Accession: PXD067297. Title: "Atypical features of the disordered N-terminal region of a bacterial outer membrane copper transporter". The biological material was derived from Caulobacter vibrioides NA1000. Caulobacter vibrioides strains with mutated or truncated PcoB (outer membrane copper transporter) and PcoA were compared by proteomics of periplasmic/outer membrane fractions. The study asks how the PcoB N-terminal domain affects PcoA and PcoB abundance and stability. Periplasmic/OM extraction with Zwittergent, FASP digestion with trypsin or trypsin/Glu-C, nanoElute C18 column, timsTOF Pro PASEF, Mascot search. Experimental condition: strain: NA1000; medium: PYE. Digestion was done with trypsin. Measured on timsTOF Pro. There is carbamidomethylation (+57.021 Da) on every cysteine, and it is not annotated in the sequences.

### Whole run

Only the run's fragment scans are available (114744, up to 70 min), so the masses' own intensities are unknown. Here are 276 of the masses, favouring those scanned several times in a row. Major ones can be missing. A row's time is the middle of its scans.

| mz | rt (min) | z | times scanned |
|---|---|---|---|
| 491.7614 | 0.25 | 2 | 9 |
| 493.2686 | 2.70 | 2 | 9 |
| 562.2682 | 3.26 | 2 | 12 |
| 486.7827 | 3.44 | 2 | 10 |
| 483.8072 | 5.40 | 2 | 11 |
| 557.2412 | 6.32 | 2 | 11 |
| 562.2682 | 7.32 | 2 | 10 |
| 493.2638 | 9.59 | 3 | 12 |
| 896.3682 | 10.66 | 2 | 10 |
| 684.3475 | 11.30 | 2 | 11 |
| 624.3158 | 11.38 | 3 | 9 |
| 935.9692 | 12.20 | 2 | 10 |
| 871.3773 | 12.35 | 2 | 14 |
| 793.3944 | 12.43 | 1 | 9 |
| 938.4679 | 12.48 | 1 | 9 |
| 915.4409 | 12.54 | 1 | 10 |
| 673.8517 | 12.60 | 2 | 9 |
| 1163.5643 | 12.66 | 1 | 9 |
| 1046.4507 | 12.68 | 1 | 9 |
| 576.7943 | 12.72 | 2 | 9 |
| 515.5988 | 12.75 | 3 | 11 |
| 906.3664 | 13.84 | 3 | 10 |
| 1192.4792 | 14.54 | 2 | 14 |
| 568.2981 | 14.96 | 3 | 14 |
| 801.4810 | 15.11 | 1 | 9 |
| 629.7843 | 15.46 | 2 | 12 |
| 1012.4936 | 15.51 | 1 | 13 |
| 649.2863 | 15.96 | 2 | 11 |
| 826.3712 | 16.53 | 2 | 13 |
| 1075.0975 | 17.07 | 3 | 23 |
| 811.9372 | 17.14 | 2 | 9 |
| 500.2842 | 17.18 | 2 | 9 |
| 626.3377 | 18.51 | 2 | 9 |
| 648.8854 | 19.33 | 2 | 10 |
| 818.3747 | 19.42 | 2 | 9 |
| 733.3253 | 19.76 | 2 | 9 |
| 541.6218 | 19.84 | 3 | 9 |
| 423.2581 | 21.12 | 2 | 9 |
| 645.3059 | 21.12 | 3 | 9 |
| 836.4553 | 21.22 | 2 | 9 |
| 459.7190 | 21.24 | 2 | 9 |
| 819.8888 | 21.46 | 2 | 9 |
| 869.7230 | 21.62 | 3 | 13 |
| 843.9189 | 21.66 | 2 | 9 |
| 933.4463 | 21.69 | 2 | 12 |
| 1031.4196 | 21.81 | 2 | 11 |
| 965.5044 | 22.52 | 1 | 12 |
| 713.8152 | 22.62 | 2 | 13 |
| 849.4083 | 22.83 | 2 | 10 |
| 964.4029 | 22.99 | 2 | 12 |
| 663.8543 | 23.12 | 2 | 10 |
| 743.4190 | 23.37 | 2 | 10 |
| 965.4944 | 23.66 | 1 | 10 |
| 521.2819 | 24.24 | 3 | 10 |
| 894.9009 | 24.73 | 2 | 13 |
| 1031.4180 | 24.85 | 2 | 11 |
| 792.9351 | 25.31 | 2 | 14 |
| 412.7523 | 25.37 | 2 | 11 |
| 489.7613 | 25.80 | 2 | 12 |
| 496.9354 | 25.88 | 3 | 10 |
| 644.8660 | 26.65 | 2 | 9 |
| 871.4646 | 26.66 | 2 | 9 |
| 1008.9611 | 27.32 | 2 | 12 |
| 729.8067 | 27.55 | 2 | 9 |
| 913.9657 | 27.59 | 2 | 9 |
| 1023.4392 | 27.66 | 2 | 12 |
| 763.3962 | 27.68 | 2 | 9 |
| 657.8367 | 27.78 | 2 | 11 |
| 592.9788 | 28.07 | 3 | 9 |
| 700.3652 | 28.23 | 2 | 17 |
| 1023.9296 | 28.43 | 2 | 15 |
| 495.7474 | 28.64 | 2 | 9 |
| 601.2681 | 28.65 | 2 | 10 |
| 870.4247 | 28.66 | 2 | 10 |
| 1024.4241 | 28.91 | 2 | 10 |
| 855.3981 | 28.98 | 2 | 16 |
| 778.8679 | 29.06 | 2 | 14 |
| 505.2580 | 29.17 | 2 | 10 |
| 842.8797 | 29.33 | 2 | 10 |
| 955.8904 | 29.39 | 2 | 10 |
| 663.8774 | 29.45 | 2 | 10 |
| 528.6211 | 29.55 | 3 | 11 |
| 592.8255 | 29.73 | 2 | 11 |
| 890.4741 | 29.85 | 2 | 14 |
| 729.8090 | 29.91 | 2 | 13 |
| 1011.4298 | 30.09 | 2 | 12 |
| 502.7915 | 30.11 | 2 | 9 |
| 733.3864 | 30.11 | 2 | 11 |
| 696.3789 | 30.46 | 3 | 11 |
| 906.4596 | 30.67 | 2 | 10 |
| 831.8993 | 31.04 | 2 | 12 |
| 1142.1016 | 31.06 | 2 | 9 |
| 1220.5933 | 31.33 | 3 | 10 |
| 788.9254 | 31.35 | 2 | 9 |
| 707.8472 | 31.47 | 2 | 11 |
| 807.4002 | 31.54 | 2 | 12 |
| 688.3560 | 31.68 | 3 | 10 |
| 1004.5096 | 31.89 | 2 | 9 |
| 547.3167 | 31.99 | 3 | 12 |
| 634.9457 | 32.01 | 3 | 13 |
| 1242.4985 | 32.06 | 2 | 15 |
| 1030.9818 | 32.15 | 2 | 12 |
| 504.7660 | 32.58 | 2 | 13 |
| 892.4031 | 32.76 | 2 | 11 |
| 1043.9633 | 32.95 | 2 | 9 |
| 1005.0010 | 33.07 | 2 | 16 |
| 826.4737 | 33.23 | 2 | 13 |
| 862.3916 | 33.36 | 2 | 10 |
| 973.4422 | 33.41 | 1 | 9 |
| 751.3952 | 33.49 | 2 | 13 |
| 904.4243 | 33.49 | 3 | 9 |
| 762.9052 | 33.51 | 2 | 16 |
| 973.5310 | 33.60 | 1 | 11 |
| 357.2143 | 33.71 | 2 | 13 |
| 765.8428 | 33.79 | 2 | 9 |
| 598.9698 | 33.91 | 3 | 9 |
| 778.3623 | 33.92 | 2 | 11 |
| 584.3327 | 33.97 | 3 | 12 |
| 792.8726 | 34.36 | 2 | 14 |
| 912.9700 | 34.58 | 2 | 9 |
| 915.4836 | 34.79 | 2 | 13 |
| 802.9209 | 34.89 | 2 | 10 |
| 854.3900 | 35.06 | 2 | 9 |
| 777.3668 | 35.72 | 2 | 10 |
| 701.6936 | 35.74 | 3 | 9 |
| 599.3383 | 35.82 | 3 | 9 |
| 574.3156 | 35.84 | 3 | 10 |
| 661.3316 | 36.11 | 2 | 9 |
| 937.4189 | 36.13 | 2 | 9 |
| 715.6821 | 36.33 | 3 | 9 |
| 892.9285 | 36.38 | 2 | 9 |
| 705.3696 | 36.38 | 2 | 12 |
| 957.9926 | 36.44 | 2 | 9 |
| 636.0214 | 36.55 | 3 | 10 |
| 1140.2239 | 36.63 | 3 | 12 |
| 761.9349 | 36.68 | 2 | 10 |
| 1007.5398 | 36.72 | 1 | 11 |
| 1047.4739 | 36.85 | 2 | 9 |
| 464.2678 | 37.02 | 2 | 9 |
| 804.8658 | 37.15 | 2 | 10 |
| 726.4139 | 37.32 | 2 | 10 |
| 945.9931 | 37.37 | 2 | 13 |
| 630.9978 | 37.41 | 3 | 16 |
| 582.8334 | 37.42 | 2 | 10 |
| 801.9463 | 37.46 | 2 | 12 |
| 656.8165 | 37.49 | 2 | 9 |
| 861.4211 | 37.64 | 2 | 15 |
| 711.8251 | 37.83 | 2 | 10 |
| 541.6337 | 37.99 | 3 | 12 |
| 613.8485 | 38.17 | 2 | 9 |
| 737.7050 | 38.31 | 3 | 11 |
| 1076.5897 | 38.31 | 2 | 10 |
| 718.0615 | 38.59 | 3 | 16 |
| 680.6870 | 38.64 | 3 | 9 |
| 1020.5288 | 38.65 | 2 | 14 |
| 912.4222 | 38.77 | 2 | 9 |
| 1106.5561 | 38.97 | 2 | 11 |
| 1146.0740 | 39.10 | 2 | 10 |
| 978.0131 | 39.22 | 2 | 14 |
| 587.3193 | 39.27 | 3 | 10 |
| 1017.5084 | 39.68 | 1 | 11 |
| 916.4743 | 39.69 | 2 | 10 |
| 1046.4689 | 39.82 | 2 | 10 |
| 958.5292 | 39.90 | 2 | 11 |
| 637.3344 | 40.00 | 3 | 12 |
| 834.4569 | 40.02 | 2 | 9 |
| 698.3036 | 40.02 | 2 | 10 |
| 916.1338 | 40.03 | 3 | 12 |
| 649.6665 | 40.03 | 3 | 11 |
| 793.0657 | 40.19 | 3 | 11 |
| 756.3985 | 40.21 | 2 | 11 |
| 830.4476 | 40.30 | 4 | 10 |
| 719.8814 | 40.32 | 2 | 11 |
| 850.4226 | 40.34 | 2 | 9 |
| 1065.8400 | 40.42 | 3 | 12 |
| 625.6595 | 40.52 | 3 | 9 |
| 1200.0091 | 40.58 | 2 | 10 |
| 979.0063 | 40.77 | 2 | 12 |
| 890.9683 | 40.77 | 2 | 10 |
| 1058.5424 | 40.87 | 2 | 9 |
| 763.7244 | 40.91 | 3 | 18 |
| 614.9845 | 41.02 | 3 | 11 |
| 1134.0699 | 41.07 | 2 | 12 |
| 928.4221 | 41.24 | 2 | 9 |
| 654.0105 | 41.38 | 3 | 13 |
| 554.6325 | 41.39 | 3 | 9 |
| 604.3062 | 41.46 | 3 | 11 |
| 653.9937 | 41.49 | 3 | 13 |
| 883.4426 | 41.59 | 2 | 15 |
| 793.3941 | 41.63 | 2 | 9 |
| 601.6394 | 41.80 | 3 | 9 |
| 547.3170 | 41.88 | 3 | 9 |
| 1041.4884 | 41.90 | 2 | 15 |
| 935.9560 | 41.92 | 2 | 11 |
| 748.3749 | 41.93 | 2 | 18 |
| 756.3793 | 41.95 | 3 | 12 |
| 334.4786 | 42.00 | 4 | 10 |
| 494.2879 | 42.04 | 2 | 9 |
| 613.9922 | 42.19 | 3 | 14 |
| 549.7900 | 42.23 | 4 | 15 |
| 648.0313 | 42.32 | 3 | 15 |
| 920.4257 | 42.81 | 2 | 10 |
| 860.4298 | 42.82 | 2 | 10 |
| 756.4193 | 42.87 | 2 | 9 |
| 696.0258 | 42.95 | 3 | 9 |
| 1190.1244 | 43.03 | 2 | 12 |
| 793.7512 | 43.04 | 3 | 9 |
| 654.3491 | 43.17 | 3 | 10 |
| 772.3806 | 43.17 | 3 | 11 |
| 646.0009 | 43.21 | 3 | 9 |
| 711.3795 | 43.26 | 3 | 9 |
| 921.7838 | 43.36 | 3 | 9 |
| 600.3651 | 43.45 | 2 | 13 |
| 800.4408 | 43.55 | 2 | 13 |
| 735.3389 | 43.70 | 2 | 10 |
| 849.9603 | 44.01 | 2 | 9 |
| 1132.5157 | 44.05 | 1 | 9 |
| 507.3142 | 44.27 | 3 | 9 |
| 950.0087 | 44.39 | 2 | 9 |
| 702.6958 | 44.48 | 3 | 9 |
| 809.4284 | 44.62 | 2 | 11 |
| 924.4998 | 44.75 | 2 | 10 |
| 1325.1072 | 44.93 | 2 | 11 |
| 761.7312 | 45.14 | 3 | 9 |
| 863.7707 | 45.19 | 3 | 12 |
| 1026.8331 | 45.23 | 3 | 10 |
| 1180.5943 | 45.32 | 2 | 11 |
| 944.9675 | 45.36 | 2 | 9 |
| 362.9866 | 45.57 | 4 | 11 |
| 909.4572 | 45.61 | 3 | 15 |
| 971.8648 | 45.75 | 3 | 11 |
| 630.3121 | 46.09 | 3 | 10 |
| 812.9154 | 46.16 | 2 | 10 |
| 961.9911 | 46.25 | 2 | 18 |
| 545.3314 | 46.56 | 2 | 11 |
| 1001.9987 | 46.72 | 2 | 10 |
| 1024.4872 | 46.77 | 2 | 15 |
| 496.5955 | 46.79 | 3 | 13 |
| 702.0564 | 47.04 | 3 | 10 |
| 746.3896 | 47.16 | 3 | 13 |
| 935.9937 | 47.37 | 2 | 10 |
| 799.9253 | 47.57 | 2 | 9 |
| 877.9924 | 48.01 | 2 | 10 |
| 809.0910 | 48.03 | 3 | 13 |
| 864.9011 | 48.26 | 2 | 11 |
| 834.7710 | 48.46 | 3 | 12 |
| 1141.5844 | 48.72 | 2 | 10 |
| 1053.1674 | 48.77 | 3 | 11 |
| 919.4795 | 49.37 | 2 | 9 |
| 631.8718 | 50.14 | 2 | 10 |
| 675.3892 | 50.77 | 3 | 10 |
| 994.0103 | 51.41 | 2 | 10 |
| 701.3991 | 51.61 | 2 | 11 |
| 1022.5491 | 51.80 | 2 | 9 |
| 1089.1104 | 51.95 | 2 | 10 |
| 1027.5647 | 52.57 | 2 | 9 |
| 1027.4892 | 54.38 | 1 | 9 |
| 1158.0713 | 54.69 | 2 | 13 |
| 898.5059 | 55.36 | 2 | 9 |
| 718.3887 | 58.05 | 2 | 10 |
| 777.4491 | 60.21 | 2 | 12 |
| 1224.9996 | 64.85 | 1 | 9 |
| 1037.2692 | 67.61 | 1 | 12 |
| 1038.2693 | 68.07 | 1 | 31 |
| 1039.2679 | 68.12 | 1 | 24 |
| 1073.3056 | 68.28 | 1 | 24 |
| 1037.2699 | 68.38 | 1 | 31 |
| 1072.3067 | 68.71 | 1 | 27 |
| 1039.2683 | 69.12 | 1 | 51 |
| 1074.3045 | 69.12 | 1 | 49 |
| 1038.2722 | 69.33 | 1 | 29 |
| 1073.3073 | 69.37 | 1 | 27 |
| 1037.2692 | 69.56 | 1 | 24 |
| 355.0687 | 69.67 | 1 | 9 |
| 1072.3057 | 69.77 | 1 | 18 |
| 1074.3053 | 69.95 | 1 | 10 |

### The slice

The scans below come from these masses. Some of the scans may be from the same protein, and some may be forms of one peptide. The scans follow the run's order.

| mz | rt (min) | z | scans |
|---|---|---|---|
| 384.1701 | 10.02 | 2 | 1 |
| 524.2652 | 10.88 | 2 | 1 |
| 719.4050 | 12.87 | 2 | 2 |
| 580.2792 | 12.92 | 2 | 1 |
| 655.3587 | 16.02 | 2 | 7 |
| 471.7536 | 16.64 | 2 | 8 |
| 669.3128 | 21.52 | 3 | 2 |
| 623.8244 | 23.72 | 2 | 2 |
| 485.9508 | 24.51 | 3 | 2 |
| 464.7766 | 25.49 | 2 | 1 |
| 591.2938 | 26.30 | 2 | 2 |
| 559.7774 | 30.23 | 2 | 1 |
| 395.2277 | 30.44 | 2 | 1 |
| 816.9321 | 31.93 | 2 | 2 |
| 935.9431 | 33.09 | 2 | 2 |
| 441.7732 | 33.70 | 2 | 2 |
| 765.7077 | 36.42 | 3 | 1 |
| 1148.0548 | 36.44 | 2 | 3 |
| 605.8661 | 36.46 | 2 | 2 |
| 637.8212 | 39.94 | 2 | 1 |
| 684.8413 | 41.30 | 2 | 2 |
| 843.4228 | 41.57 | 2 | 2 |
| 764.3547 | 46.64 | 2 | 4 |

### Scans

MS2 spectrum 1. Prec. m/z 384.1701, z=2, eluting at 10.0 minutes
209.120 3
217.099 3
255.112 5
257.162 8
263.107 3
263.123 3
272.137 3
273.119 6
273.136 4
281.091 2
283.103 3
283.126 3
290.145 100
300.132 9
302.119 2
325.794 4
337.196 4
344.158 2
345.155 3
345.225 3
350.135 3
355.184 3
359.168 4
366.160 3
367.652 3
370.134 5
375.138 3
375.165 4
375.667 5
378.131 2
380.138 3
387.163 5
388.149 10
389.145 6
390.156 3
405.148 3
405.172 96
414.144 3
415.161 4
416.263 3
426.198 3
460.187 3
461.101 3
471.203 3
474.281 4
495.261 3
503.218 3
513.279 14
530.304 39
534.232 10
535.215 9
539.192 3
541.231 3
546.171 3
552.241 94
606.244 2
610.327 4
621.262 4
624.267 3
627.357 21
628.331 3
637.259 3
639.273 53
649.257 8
Proposed peptide: ASGFDDR [uncertain]; or ASFGDDR [outside chance]
The order of two neighbouring residues is in doubt.
Peak labels under the best match:
ion	m/z
y(2)+	290.145
y(3)+	405.172
y(4)+	552.241
y(4)-H2O+	534.232
y(3)-NH3+	388.149
y(4)-NH3+	535.215
y(2)-NH3+	273.119
y(3)-H2O+	387.163
p-H2O++	375.165
y(2)-H2O+	272.137
b(4)-H2O+	345.155
b(5)-H2O+	460.187
internal FDD	378.131

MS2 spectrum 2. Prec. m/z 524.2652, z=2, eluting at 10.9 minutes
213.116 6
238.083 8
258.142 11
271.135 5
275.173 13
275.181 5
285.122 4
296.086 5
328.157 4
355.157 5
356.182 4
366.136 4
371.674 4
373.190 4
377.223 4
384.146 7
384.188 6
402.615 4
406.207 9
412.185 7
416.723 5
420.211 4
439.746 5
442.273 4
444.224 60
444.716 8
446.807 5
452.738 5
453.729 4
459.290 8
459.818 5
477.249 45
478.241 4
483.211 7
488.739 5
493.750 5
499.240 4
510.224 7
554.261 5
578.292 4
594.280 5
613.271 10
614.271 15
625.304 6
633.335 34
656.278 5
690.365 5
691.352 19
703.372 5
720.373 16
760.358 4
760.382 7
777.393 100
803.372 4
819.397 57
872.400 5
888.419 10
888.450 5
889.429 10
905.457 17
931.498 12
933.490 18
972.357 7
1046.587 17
Proposed peptide: AAQGSGVAMQK [secure]
Peak labels:
ion	m/z
y(8)+	777.393
y(9)-H2O++	444.224
y(4)+	477.249
y(6)+	633.335
y(9)+	905.457
y(7)+	720.373
y(2)+	275.173
y(2)-NH3+	258.142
y(9)-NH3+ M+1	889.429
y(9)-NH3+	888.419
y(3)+	406.207
y(9)-NH3++	444.716
b(8)-NH3+	625.304
b(3)+	271.135
b(7)-NH3+	554.261
y(10)++	488.739
b(4)+	328.157
y(8)-NH3+	760.358

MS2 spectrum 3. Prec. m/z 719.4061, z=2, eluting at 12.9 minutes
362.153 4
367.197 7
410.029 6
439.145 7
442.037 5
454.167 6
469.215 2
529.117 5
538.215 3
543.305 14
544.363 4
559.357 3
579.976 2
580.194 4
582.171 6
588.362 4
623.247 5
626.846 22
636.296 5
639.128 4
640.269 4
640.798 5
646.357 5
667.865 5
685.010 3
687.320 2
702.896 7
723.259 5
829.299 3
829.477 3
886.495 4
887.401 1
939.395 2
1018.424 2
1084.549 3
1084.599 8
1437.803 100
Proposed peptide: GKPAPTGPEGLTGKK [probable]
Peak labels:
ion	m/z
p+	1437.803
y(13)++	626.846
y(11)+	1084.599
b(14)++	646.357
y(9)+	886.495
y(8)+	829.477

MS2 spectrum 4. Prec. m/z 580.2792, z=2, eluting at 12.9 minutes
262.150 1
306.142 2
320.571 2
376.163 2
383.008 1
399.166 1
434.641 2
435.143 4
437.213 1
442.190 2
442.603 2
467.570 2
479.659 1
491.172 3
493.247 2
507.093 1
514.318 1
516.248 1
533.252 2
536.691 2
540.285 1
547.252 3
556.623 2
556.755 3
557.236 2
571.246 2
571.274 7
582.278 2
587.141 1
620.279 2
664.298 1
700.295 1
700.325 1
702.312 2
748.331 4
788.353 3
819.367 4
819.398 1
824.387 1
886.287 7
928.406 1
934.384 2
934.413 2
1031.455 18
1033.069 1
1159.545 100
Proposed peptide: KPDAGASGWDR [secure]
Peak labels:
ion	m/z
p+	1159.545
y(10)+	1031.455
p-H2O++	571.274
y(7)+	748.331
y(8)+	819.367
y(5)+	620.279
y(9)+	934.413
y(4)+	533.252
b(6)+	540.285

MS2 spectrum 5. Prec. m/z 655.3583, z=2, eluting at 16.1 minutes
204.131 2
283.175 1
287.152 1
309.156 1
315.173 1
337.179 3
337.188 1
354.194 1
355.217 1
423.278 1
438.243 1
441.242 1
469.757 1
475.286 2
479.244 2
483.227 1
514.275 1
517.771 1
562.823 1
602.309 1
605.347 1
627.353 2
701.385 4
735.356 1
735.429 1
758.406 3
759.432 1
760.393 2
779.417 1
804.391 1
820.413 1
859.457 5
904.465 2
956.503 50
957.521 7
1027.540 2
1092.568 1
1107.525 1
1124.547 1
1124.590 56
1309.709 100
Relative to scan 3, the neutral mass is about 128.10 Da lighter. Moved by the same mass: that scan's y(8)+ to 701.385 (y(7)+ here), y(9)+ to 758.406 (y(8)+ here), y(11)+ to 956.503 (y(10)+ here).
Proposed peptide: GKPAPTGPEGLTGK [secure]
Peak labels:
ion	m/z
p+	1309.709
y(12)+	1124.590
y(10)+	956.503
y(9)+	859.457
y(7)+	701.385
y(8)+	758.406
y(11)+	1027.540
y(2)+	204.131
y(5)+	475.286
b(3)+	283.175
y(10)-H2O++	469.757
y(11)++	514.275
b(4)-NH3+	337.188

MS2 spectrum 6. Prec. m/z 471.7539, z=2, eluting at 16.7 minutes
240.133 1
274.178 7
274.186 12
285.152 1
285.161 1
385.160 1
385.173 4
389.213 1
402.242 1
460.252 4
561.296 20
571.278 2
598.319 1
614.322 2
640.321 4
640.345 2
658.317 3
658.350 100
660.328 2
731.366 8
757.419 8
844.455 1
Proposed peptide: ANVPTADVR [secure]
Peak labels:
ion	m/z
y(6)+	658.350
y(5)+	561.296
y(2)+	274.186
y(7)+	757.419
internal PTAD	385.173
y(4)+	460.252
y(6)-H2O+	640.345
b(3)+	285.152
y(3)+	389.213

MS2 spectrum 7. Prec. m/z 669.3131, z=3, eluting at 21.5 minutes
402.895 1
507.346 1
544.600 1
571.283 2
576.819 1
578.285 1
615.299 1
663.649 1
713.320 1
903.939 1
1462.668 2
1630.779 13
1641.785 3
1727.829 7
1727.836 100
Proposed peptide: YDPPAEGDKDGPNGGYVVR [uncertain]
Peak labels:
ion	m/z
y(17)+	1727.836
y(16)+	1630.779
y(14)+	1462.668
p-NH3+++	663.649

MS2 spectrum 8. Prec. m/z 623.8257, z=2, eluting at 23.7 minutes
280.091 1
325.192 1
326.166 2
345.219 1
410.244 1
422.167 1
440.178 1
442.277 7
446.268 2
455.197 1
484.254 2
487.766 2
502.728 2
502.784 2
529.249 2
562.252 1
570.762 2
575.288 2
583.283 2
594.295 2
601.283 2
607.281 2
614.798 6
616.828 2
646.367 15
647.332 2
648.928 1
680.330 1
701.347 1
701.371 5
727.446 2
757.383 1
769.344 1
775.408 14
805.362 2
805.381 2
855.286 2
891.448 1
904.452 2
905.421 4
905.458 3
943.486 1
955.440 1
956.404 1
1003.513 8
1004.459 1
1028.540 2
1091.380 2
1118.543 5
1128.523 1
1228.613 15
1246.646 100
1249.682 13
Proposed peptide: KDVEEGFPAVR [secure]
Peak labels:
ion	m/z
p+	1246.646
y(6)+	646.367
y(7)+	775.408
y(9)+	1003.513
y(4)+	442.277
y(10)+	1118.543
b(5)+	601.283
b(7)+	805.381
b(3)-NH3+	326.166
y(8)+	904.452
b(3)-H2O+	325.192
y(3)+	345.219
b(9)-H2O+	955.440

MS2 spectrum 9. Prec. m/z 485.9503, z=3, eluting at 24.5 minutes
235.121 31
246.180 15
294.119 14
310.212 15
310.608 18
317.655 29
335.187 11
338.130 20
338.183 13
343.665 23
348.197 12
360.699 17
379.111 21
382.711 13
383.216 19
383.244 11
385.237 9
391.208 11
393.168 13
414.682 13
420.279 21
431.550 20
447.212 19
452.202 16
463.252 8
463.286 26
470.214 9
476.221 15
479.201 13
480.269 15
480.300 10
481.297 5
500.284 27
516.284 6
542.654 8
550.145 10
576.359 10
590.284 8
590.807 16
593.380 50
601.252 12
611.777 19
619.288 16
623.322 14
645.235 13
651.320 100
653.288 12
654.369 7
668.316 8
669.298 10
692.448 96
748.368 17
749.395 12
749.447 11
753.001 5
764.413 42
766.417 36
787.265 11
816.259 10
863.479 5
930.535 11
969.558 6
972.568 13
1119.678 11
Proposed peptide: VTHAQNLVLPHVK [secure]
Peak labels:
ion	m/z
b(6)+	651.320
y(6)+	692.448
y(5)+	593.380
b(7)+	764.413
b(6)-NH3++	317.655
internal VLP	310.212
p-NH3+++	480.269
y(2)+	246.180
b(3)+	338.183
b(7)++	382.711
y(3)+	383.244
b(4)-H2O+	391.208
y(4)+	480.300
y(5)-NH3+	576.359
b(8)+	863.479

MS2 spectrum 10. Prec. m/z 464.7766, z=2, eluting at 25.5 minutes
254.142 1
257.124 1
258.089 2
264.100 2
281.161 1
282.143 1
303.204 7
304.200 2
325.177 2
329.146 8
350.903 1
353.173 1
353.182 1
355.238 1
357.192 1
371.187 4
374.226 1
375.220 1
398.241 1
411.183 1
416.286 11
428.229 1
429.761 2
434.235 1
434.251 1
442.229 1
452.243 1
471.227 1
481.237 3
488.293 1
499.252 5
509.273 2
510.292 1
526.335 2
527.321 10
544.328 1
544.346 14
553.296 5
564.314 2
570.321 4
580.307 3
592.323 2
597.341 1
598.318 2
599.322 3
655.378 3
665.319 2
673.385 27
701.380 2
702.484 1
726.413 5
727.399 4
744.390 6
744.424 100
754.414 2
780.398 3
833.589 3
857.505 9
Proposed peptide: ALAEQLGVK [secure]
Peak labels:
ion	m/z
y(7)+	744.424
y(6)+	673.385
y(5)+	544.346
y(4)+	416.286
y(5)-NH3+	527.321
y(8)+	857.505
internal AEQ	329.146
y(3)+	303.204
y(7)-H2O+	726.413
y(7)-NH3+	727.399
y(6)-H2O+	655.378
internal LAEQ	442.229
internal QLGV	398.241

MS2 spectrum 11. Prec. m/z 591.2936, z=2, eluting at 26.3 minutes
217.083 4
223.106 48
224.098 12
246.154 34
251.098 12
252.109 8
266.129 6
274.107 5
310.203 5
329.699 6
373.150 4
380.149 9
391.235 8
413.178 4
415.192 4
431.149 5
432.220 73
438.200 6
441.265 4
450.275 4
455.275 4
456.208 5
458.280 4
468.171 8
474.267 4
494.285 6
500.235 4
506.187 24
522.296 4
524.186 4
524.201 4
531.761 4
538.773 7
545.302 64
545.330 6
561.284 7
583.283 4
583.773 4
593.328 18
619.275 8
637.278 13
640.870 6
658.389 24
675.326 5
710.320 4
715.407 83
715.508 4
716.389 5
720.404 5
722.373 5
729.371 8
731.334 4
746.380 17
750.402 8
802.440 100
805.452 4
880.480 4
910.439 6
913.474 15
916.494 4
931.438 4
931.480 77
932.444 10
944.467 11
Proposed peptide: SYESGLIGEAR [secure]
Peak labels:
ion	m/z
y(8)+	802.440
y(7)+	715.407
y(9)+	931.480
y(4)+	432.220
y(5)+	545.302
a(2)+	223.106
y(2)+	246.154
y(6)+	658.389
b(5)-H2O+	506.187
y(9)-H2O+	913.474
b(6)+	637.278
b(2)+	251.098
b(3)+	380.149
b(6)-H2O+	619.275
y(10)-H2O++	538.773
y(6)++	329.699
internal ES	217.083
b(5)+	524.201
y(4)-NH3+	415.192

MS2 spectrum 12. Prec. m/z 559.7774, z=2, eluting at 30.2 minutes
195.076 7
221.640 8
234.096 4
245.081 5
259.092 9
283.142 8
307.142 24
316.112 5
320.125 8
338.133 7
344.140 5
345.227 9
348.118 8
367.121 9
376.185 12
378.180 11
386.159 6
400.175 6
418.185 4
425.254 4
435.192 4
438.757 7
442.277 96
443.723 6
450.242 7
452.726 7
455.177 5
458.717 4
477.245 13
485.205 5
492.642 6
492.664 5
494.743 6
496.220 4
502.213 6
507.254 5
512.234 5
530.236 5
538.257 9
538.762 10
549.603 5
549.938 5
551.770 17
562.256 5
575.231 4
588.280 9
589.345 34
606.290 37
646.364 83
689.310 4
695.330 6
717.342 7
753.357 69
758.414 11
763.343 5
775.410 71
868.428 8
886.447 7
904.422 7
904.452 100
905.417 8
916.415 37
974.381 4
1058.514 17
Relative to scan 8, this peptide measures about 128.10 Da lighter. Shared peaks include that scan's y(3)+, y(4)+, y(6)+, y(7)+ and y(8)+.
Proposed peptide: DVEEGFPAVR [secure]
Peak labels:
ion	m/z
y(8)+	904.452
y(4)+	442.277
y(6)+	646.364
y(7)+	775.410
y(5)+	589.345
internal EE	259.092
y(3)+	345.227
y(8)++	452.726
y(8)-H2O+	886.447
y(8)-H2O++	443.723
b(3)+	344.140
b(4)-H2O+	455.177
internal EEG	316.112
y(4)-NH3+	425.254

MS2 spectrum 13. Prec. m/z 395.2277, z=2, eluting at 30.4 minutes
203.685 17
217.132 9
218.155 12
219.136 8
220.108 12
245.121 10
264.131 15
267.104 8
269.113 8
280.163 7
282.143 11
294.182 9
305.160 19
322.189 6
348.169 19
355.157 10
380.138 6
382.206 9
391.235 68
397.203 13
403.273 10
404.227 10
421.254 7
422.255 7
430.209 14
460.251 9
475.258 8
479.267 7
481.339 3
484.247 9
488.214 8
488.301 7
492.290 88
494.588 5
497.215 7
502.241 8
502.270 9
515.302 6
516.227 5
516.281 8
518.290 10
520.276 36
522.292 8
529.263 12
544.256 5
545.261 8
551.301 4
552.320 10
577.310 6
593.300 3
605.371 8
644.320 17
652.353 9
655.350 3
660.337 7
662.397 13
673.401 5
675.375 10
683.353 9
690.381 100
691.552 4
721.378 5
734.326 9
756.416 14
Proposed peptide: VGLEPFK [probable]
Peak labels:
ion	m/z
y(6)+	690.381
y(3)+	391.235
y(4)+	520.276
y(2)+	294.182
y(4)-H2O+	502.270

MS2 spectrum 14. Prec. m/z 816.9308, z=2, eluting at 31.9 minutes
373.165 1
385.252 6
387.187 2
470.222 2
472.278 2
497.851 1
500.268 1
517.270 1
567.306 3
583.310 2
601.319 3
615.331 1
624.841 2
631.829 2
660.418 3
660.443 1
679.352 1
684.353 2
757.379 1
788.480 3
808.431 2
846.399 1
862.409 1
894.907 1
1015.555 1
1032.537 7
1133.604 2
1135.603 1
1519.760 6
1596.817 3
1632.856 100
Proposed peptide: LSGELTEDQFKPLR [secure]
Peak labels:
ion	m/z
p+	1632.856
y(8)+	1032.537
y(3)+	385.252
y(13)+	1519.760
y(6)+	788.480
y(5)+	660.418
b(6)+	601.319
y(9)++	567.306
b(4)+	387.187
y(9)+	1133.604
a(5)+	472.278
b(6)-H2O+	583.310
p-NH3++	808.431
y(11)-H2O++	679.352
b(5)+	500.268
y(10)-NH3++	615.331

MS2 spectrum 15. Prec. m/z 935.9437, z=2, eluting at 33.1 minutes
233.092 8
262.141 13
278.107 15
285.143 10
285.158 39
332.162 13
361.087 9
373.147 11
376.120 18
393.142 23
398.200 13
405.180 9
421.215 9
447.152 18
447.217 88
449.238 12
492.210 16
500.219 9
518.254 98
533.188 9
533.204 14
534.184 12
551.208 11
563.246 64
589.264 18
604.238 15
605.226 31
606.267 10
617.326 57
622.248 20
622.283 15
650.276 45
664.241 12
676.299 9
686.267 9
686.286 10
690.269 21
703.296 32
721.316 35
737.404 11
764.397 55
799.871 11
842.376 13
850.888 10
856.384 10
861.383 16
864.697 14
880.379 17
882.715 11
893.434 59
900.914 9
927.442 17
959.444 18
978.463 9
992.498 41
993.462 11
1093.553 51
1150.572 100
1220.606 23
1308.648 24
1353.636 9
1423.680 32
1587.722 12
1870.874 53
Proposed peptide: AVNYDSAGTVEFVAGQDK [secure]
Peak labels:
ion	m/z
y(11)+	1150.572
y(5)+	518.254
y(4)+	447.217
b(5)+	563.246
y(8)+	893.434
y(6)+	617.326
y(7)+	764.397
p+	1870.874
y(10)+	1093.553
b(6)+	650.276
y(9)+	992.498
b(3)+	285.158
b(7)+	721.316
b(7)-H2O+	703.296
y(14)+	1423.680
y(13)+	1308.648
internal NYD	393.142
p-NH3++	927.442
b(9)-H2O+	861.383
internal VNYD	492.210
a(6)+	622.283
y(2)+	262.141
y(16)-NH3++	842.376
y(16)++	850.888
b(10)+	978.463
b(13)+	1353.636

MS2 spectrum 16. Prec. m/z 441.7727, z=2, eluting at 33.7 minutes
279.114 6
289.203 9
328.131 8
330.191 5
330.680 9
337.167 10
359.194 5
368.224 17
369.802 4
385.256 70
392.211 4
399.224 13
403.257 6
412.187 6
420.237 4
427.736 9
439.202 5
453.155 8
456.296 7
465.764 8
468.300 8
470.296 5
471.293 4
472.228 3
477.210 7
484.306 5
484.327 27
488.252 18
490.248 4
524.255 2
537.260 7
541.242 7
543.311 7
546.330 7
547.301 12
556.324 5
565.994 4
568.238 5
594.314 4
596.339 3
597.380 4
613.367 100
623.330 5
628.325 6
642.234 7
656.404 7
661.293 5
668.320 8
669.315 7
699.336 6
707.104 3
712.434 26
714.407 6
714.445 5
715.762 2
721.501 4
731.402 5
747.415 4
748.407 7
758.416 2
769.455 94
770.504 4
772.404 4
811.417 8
Proposed peptide: unassigned

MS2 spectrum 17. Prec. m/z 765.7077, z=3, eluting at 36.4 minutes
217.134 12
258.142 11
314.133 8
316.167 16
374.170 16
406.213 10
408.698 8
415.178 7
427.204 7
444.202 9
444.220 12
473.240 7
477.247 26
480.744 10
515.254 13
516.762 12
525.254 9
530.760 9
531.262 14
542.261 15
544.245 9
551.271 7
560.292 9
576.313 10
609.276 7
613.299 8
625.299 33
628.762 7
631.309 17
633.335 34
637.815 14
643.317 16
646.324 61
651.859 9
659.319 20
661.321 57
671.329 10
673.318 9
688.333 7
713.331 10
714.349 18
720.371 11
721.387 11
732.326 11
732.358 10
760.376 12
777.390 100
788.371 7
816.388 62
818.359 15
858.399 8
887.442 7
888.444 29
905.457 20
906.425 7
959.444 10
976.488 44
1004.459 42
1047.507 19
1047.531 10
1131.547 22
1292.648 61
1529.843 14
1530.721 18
Relative to scan 2, the neutral mass is about 1247.59 Da heavier. Recurring here: scan 2's y(3)+, y(4)+, y(6)+, y(7)+, y(8)+ and y(9)+.
Proposed peptide: TSPEFVASGQPFAAQGSGVAMQK [secure]
Peak labels:
ion	m/z
y(8)+	777.390
y(13)++	646.324
b(6)+	661.321
y(10)+	976.488
b(10)+	1004.459
y(6)+	633.335
y(4)+	477.247
y(9)+	905.457
b(7)-H2O+	714.349
internal PEFVAS	631.309
internal PFA	316.167
internal PEF	374.170
b(6)-H2O+	643.317
y(13)-NH3++	637.815
y(11)-H2O++	515.254
y(9)-H2O++	444.220
y(8)-NH3+	760.376
y(7)+	720.371
a(3)+	258.142
b(7)+	732.358
y(3)+	406.213
y(5)+	576.313
y(10)-NH3+	959.444
y(11)+	1047.531
b(5)-H2O+	544.245
b(9)-H2O+	858.399
internal SPE	314.133
y(9)-H2O+	887.442
b(4)+	415.178
internal PEFV	473.240

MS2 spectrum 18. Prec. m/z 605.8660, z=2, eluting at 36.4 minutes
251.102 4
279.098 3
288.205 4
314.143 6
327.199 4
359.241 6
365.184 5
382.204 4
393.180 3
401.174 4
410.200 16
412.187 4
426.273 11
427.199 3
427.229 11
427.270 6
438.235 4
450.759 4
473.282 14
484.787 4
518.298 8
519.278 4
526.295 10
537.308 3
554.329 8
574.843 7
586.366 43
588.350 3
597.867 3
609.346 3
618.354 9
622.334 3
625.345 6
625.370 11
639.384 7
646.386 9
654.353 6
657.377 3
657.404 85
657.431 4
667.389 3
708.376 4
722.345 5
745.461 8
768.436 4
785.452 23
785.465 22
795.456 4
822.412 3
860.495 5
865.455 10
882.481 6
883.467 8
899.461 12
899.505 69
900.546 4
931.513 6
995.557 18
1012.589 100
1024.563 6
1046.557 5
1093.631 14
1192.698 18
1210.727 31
Proposed peptide: VVINQAINALR [secure]
Peak labels:
ion	m/z
y(9)+	1012.589
y(6)+	657.404
y(8)+	899.505
y(5)+	586.366
p+	1210.727
y(7)+	785.465
y(9)-NH3+	995.557
y(4)+	473.282
b(4)+	426.273
b(6)+	625.370
internal INQA	427.229
b(5)+	554.329
y(3)+	359.241
y(8)-NH3+	882.481
internal NQA	314.143
y(2)+	288.205
y(7)-NH3+	768.436
b(5)-NH3+	537.308

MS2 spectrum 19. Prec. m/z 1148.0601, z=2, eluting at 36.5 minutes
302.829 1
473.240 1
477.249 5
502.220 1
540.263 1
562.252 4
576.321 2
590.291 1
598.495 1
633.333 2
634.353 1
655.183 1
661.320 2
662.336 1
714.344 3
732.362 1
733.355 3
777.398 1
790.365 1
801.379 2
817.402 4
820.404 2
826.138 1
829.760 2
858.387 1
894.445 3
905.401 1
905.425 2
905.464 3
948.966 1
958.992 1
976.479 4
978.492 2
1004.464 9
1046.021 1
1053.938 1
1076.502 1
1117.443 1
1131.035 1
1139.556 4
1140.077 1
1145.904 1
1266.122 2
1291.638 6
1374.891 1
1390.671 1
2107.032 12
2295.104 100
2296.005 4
Same neutral mass as scan 17, at another charge and at about the same time. Recurring here: scan 17's b(7)+, b(10)+, y(4)+, y(5)+, y(6)+, y(8)+, y(9)+ and y(10)+.
Proposed peptide: TSPEFVASGQPFAAQGSGVAMQK [secure]
Peak labels:
ion	m/z
p+	2295.104
y(21)+	2107.032
b(10)+	1004.464
y(13)+	1291.638
y(4)+	477.249
b(5)+	562.252
y(10)+	976.479
p-NH3++	1139.556
b(7)-H2O+	714.344
y(9)+	905.464
b(8)-H2O+	801.379
y(6)+	633.333
b(6)+	661.320
y(5)+	576.321
b(14)+	1390.671
b(7)+	732.362
internal PEFV	473.240
y(8)+	777.398
b(9)-H2O+	858.387

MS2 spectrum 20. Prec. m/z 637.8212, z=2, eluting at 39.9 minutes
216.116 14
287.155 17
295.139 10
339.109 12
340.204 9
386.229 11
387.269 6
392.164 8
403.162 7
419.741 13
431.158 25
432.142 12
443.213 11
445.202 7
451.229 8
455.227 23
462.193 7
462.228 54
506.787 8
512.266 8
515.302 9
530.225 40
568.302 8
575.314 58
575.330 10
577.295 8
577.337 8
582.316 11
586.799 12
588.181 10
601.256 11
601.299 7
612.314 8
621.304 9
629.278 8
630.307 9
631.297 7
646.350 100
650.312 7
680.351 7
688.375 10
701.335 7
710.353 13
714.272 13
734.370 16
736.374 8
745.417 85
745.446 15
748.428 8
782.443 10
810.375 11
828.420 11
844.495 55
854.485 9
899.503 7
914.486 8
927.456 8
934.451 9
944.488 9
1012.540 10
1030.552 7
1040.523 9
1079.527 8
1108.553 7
Proposed peptide: DEWVVAIGETR [secure]
Peak labels:
ion	m/z
y(6)+	646.350
y(7)+	745.417
y(5)+	575.314
y(8)+	844.495
y(4)+	462.228
b(4)+	530.225
b(3)+	431.158
y(9)-H2O+	1012.540
y(9)-H2O++	506.787
y(9)+	1030.552
y(4)-NH3+	445.202
a(3)+	403.162

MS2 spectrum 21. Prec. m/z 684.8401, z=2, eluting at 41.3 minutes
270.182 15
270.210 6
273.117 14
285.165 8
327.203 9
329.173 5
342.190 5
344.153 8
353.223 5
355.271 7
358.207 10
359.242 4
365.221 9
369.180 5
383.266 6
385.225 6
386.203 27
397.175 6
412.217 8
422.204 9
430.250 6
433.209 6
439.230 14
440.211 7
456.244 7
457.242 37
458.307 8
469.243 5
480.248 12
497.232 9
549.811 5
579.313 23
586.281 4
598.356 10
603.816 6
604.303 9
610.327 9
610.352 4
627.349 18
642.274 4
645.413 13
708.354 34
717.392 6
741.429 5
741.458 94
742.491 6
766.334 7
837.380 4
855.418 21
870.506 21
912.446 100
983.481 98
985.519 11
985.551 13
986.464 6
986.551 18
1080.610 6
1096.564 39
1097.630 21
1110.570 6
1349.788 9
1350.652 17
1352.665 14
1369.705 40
Proposed peptide: SGQLAGFEVDFAK [secure]
Peak labels:
ion	m/z
y(8)+	912.446
y(9)+	983.481
y(10)+	1096.564
b(5)+	457.242
y(6)+	708.354
b(4)+	386.203
y(5)+	579.313
y(7)+	855.418
b(5)-H2O+	439.230
b(3)+	273.117
y(4)+	480.248
a(4)+	358.207
y(3)+	365.221
y(11)-NH3++	604.303
b(6)-NH3+	497.232
b(5)-NH3+	440.211
y(11)-H2O++	603.816
b(10)-H2O+	986.464
internal GFEV	433.209
b(4)-NH3+	369.180
Likely co-fragmented peptide: GIVLNEPSVVALR/2 at m/z 683.90, with b(3)+ 270.182, y(3)+ 359.242, b(4)+ 383.266, y(4)+ 458.307, y(7)+ 741.458, y(8)+ 870.506, y(10)+ 1097.630

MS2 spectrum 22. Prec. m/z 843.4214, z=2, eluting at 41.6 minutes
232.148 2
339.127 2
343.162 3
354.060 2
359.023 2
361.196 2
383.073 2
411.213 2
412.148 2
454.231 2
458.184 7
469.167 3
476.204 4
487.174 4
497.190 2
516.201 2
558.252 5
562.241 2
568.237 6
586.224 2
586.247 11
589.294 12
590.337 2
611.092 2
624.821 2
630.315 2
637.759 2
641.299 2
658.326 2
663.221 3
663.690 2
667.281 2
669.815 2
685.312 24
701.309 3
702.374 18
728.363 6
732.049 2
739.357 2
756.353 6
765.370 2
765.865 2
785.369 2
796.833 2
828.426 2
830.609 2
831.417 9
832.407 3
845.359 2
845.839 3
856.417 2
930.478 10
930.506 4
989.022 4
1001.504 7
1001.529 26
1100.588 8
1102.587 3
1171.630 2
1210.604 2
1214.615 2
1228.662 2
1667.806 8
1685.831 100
Proposed peptide: VGGEDGAVAVELLDEGR [secure]
Peak labels:
ion	m/z
p+	1685.831
y(9)+	1001.529
b(8)+	685.312
y(6)+	702.374
y(5)+	589.294
b(7)+	586.247
y(8)+	930.478
y(7)+	831.417
y(10)+	1100.588
b(5)+	458.184
b(7)-H2O+	568.237
b(9)+	756.353
y(14)-NH3++	728.363
a(7)+	558.252
y(4)+	476.204
b(4)+	343.162
y(12)+	1228.662
b(6)-H2O+	497.190
y(15)++ M+1	765.865
y(11)+	1171.630
y(16)-NH3++	785.369
y(15)++	765.370

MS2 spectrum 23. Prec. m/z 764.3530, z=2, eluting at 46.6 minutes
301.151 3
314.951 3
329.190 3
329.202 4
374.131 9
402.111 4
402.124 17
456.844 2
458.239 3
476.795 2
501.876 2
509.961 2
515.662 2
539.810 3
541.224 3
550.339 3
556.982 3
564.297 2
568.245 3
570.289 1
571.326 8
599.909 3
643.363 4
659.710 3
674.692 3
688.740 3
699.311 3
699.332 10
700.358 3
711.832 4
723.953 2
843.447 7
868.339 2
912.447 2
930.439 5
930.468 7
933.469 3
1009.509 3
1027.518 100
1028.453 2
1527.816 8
Proposed peptide: unidentified

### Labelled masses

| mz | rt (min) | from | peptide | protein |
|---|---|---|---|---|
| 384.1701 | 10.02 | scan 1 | ASGFDDR (only a guess) | - |
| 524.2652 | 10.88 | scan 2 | AAQGSGVAMQK | Cystine-binding protein (A0A0H3C890) |
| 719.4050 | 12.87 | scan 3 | GKPAPTGPEGLTGKK | Cystine-binding protein (A0A0H3C890) |
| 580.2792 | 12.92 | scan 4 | KPDAGASGWDR | Cystine-binding protein (A0A0H3C890) |
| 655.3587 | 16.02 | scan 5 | GKPAPTGPEGLTGK | Cystine-binding protein (A0A0H3C890) |
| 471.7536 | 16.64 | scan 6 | ANVPTADVR | Cystine-binding protein (A0A0H3C890) |
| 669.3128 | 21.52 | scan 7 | YDPPAEGDKDGPNGGYVVR (uncertain) | propionyl-CoA carboxylase (A0A0H3CA85), if the peptide is right |
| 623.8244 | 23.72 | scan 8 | KDVEEGFPAVR | propionyl-CoA carboxylase (A0A0H3CA85) |
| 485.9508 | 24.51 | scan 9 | VTHAQNLVLPHVK | cysI |
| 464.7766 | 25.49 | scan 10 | ALAEQLGVK | Cystine-binding protein (A0A0H3C890) |
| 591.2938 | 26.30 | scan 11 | SYESGLIGEAR | propionyl-CoA carboxylase (A0A0H3CA85) |
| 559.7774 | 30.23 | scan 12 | DVEEGFPAVR | propionyl-CoA carboxylase (A0A0H3CA85) |
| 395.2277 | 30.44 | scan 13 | VGLEPFK | cysI |
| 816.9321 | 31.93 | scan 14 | LSGELTEDQFKPLR | cysI |
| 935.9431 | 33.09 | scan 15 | AVNYDSAGTVEFVAGQDK | propionyl-CoA carboxylase (A0A0H3CA85) |
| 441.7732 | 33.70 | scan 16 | unlabelled | - |
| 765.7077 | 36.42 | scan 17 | TSPEFVASGQPFAAQGSGVAMQK | Cystine-binding protein (A0A0H3C890) |
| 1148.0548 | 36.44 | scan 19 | TSPEFVASGQPFAAQGSGVAMQK | Cystine-binding protein (A0A0H3C890) |
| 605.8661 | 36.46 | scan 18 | VVINQAINALR | Cystine-binding protein (A0A0H3C890) |
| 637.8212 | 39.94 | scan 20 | DEWVVAIGETR | propionyl-CoA carboxylase (A0A0H3CA85) |
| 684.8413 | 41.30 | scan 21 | SGQLAGFEVDFAK | Cystine-binding protein (A0A0H3C890) |
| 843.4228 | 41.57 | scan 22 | VGGEDGAVAVELLDEGR | propionyl-CoA carboxylase (A0A0H3CA85) |
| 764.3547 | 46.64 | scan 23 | unlabelled | - |

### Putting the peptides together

- Scans 2, 3, 4, 5, 6, 10, 17, 18, 19 and 21: 9 peptides of Cystine-binding protein (CCNA_01508, A0A0H3C890). These scans cover residues 24-34, 58-79, 134-148, 163-171, 204-226 and 232-242 of its 261 residues.
- Scans 8, 11, 12, 15, 20 and 22: 6 peptides of propionyl-CoA carboxylase (CCNA_02261, A0A0H3CA85). These scans cover residues 175-185, 265-282, 488-509 and 514-530 of its 669 residues. Scan 7 may belong here too.
- Scans 9, 13 and 14: 3 peptides of Sulfite reductase, beta subunit (cysI, A0A0H3C5T3). These scans cover residues 27-40, 373-385 and 538-544 of its 552 residues.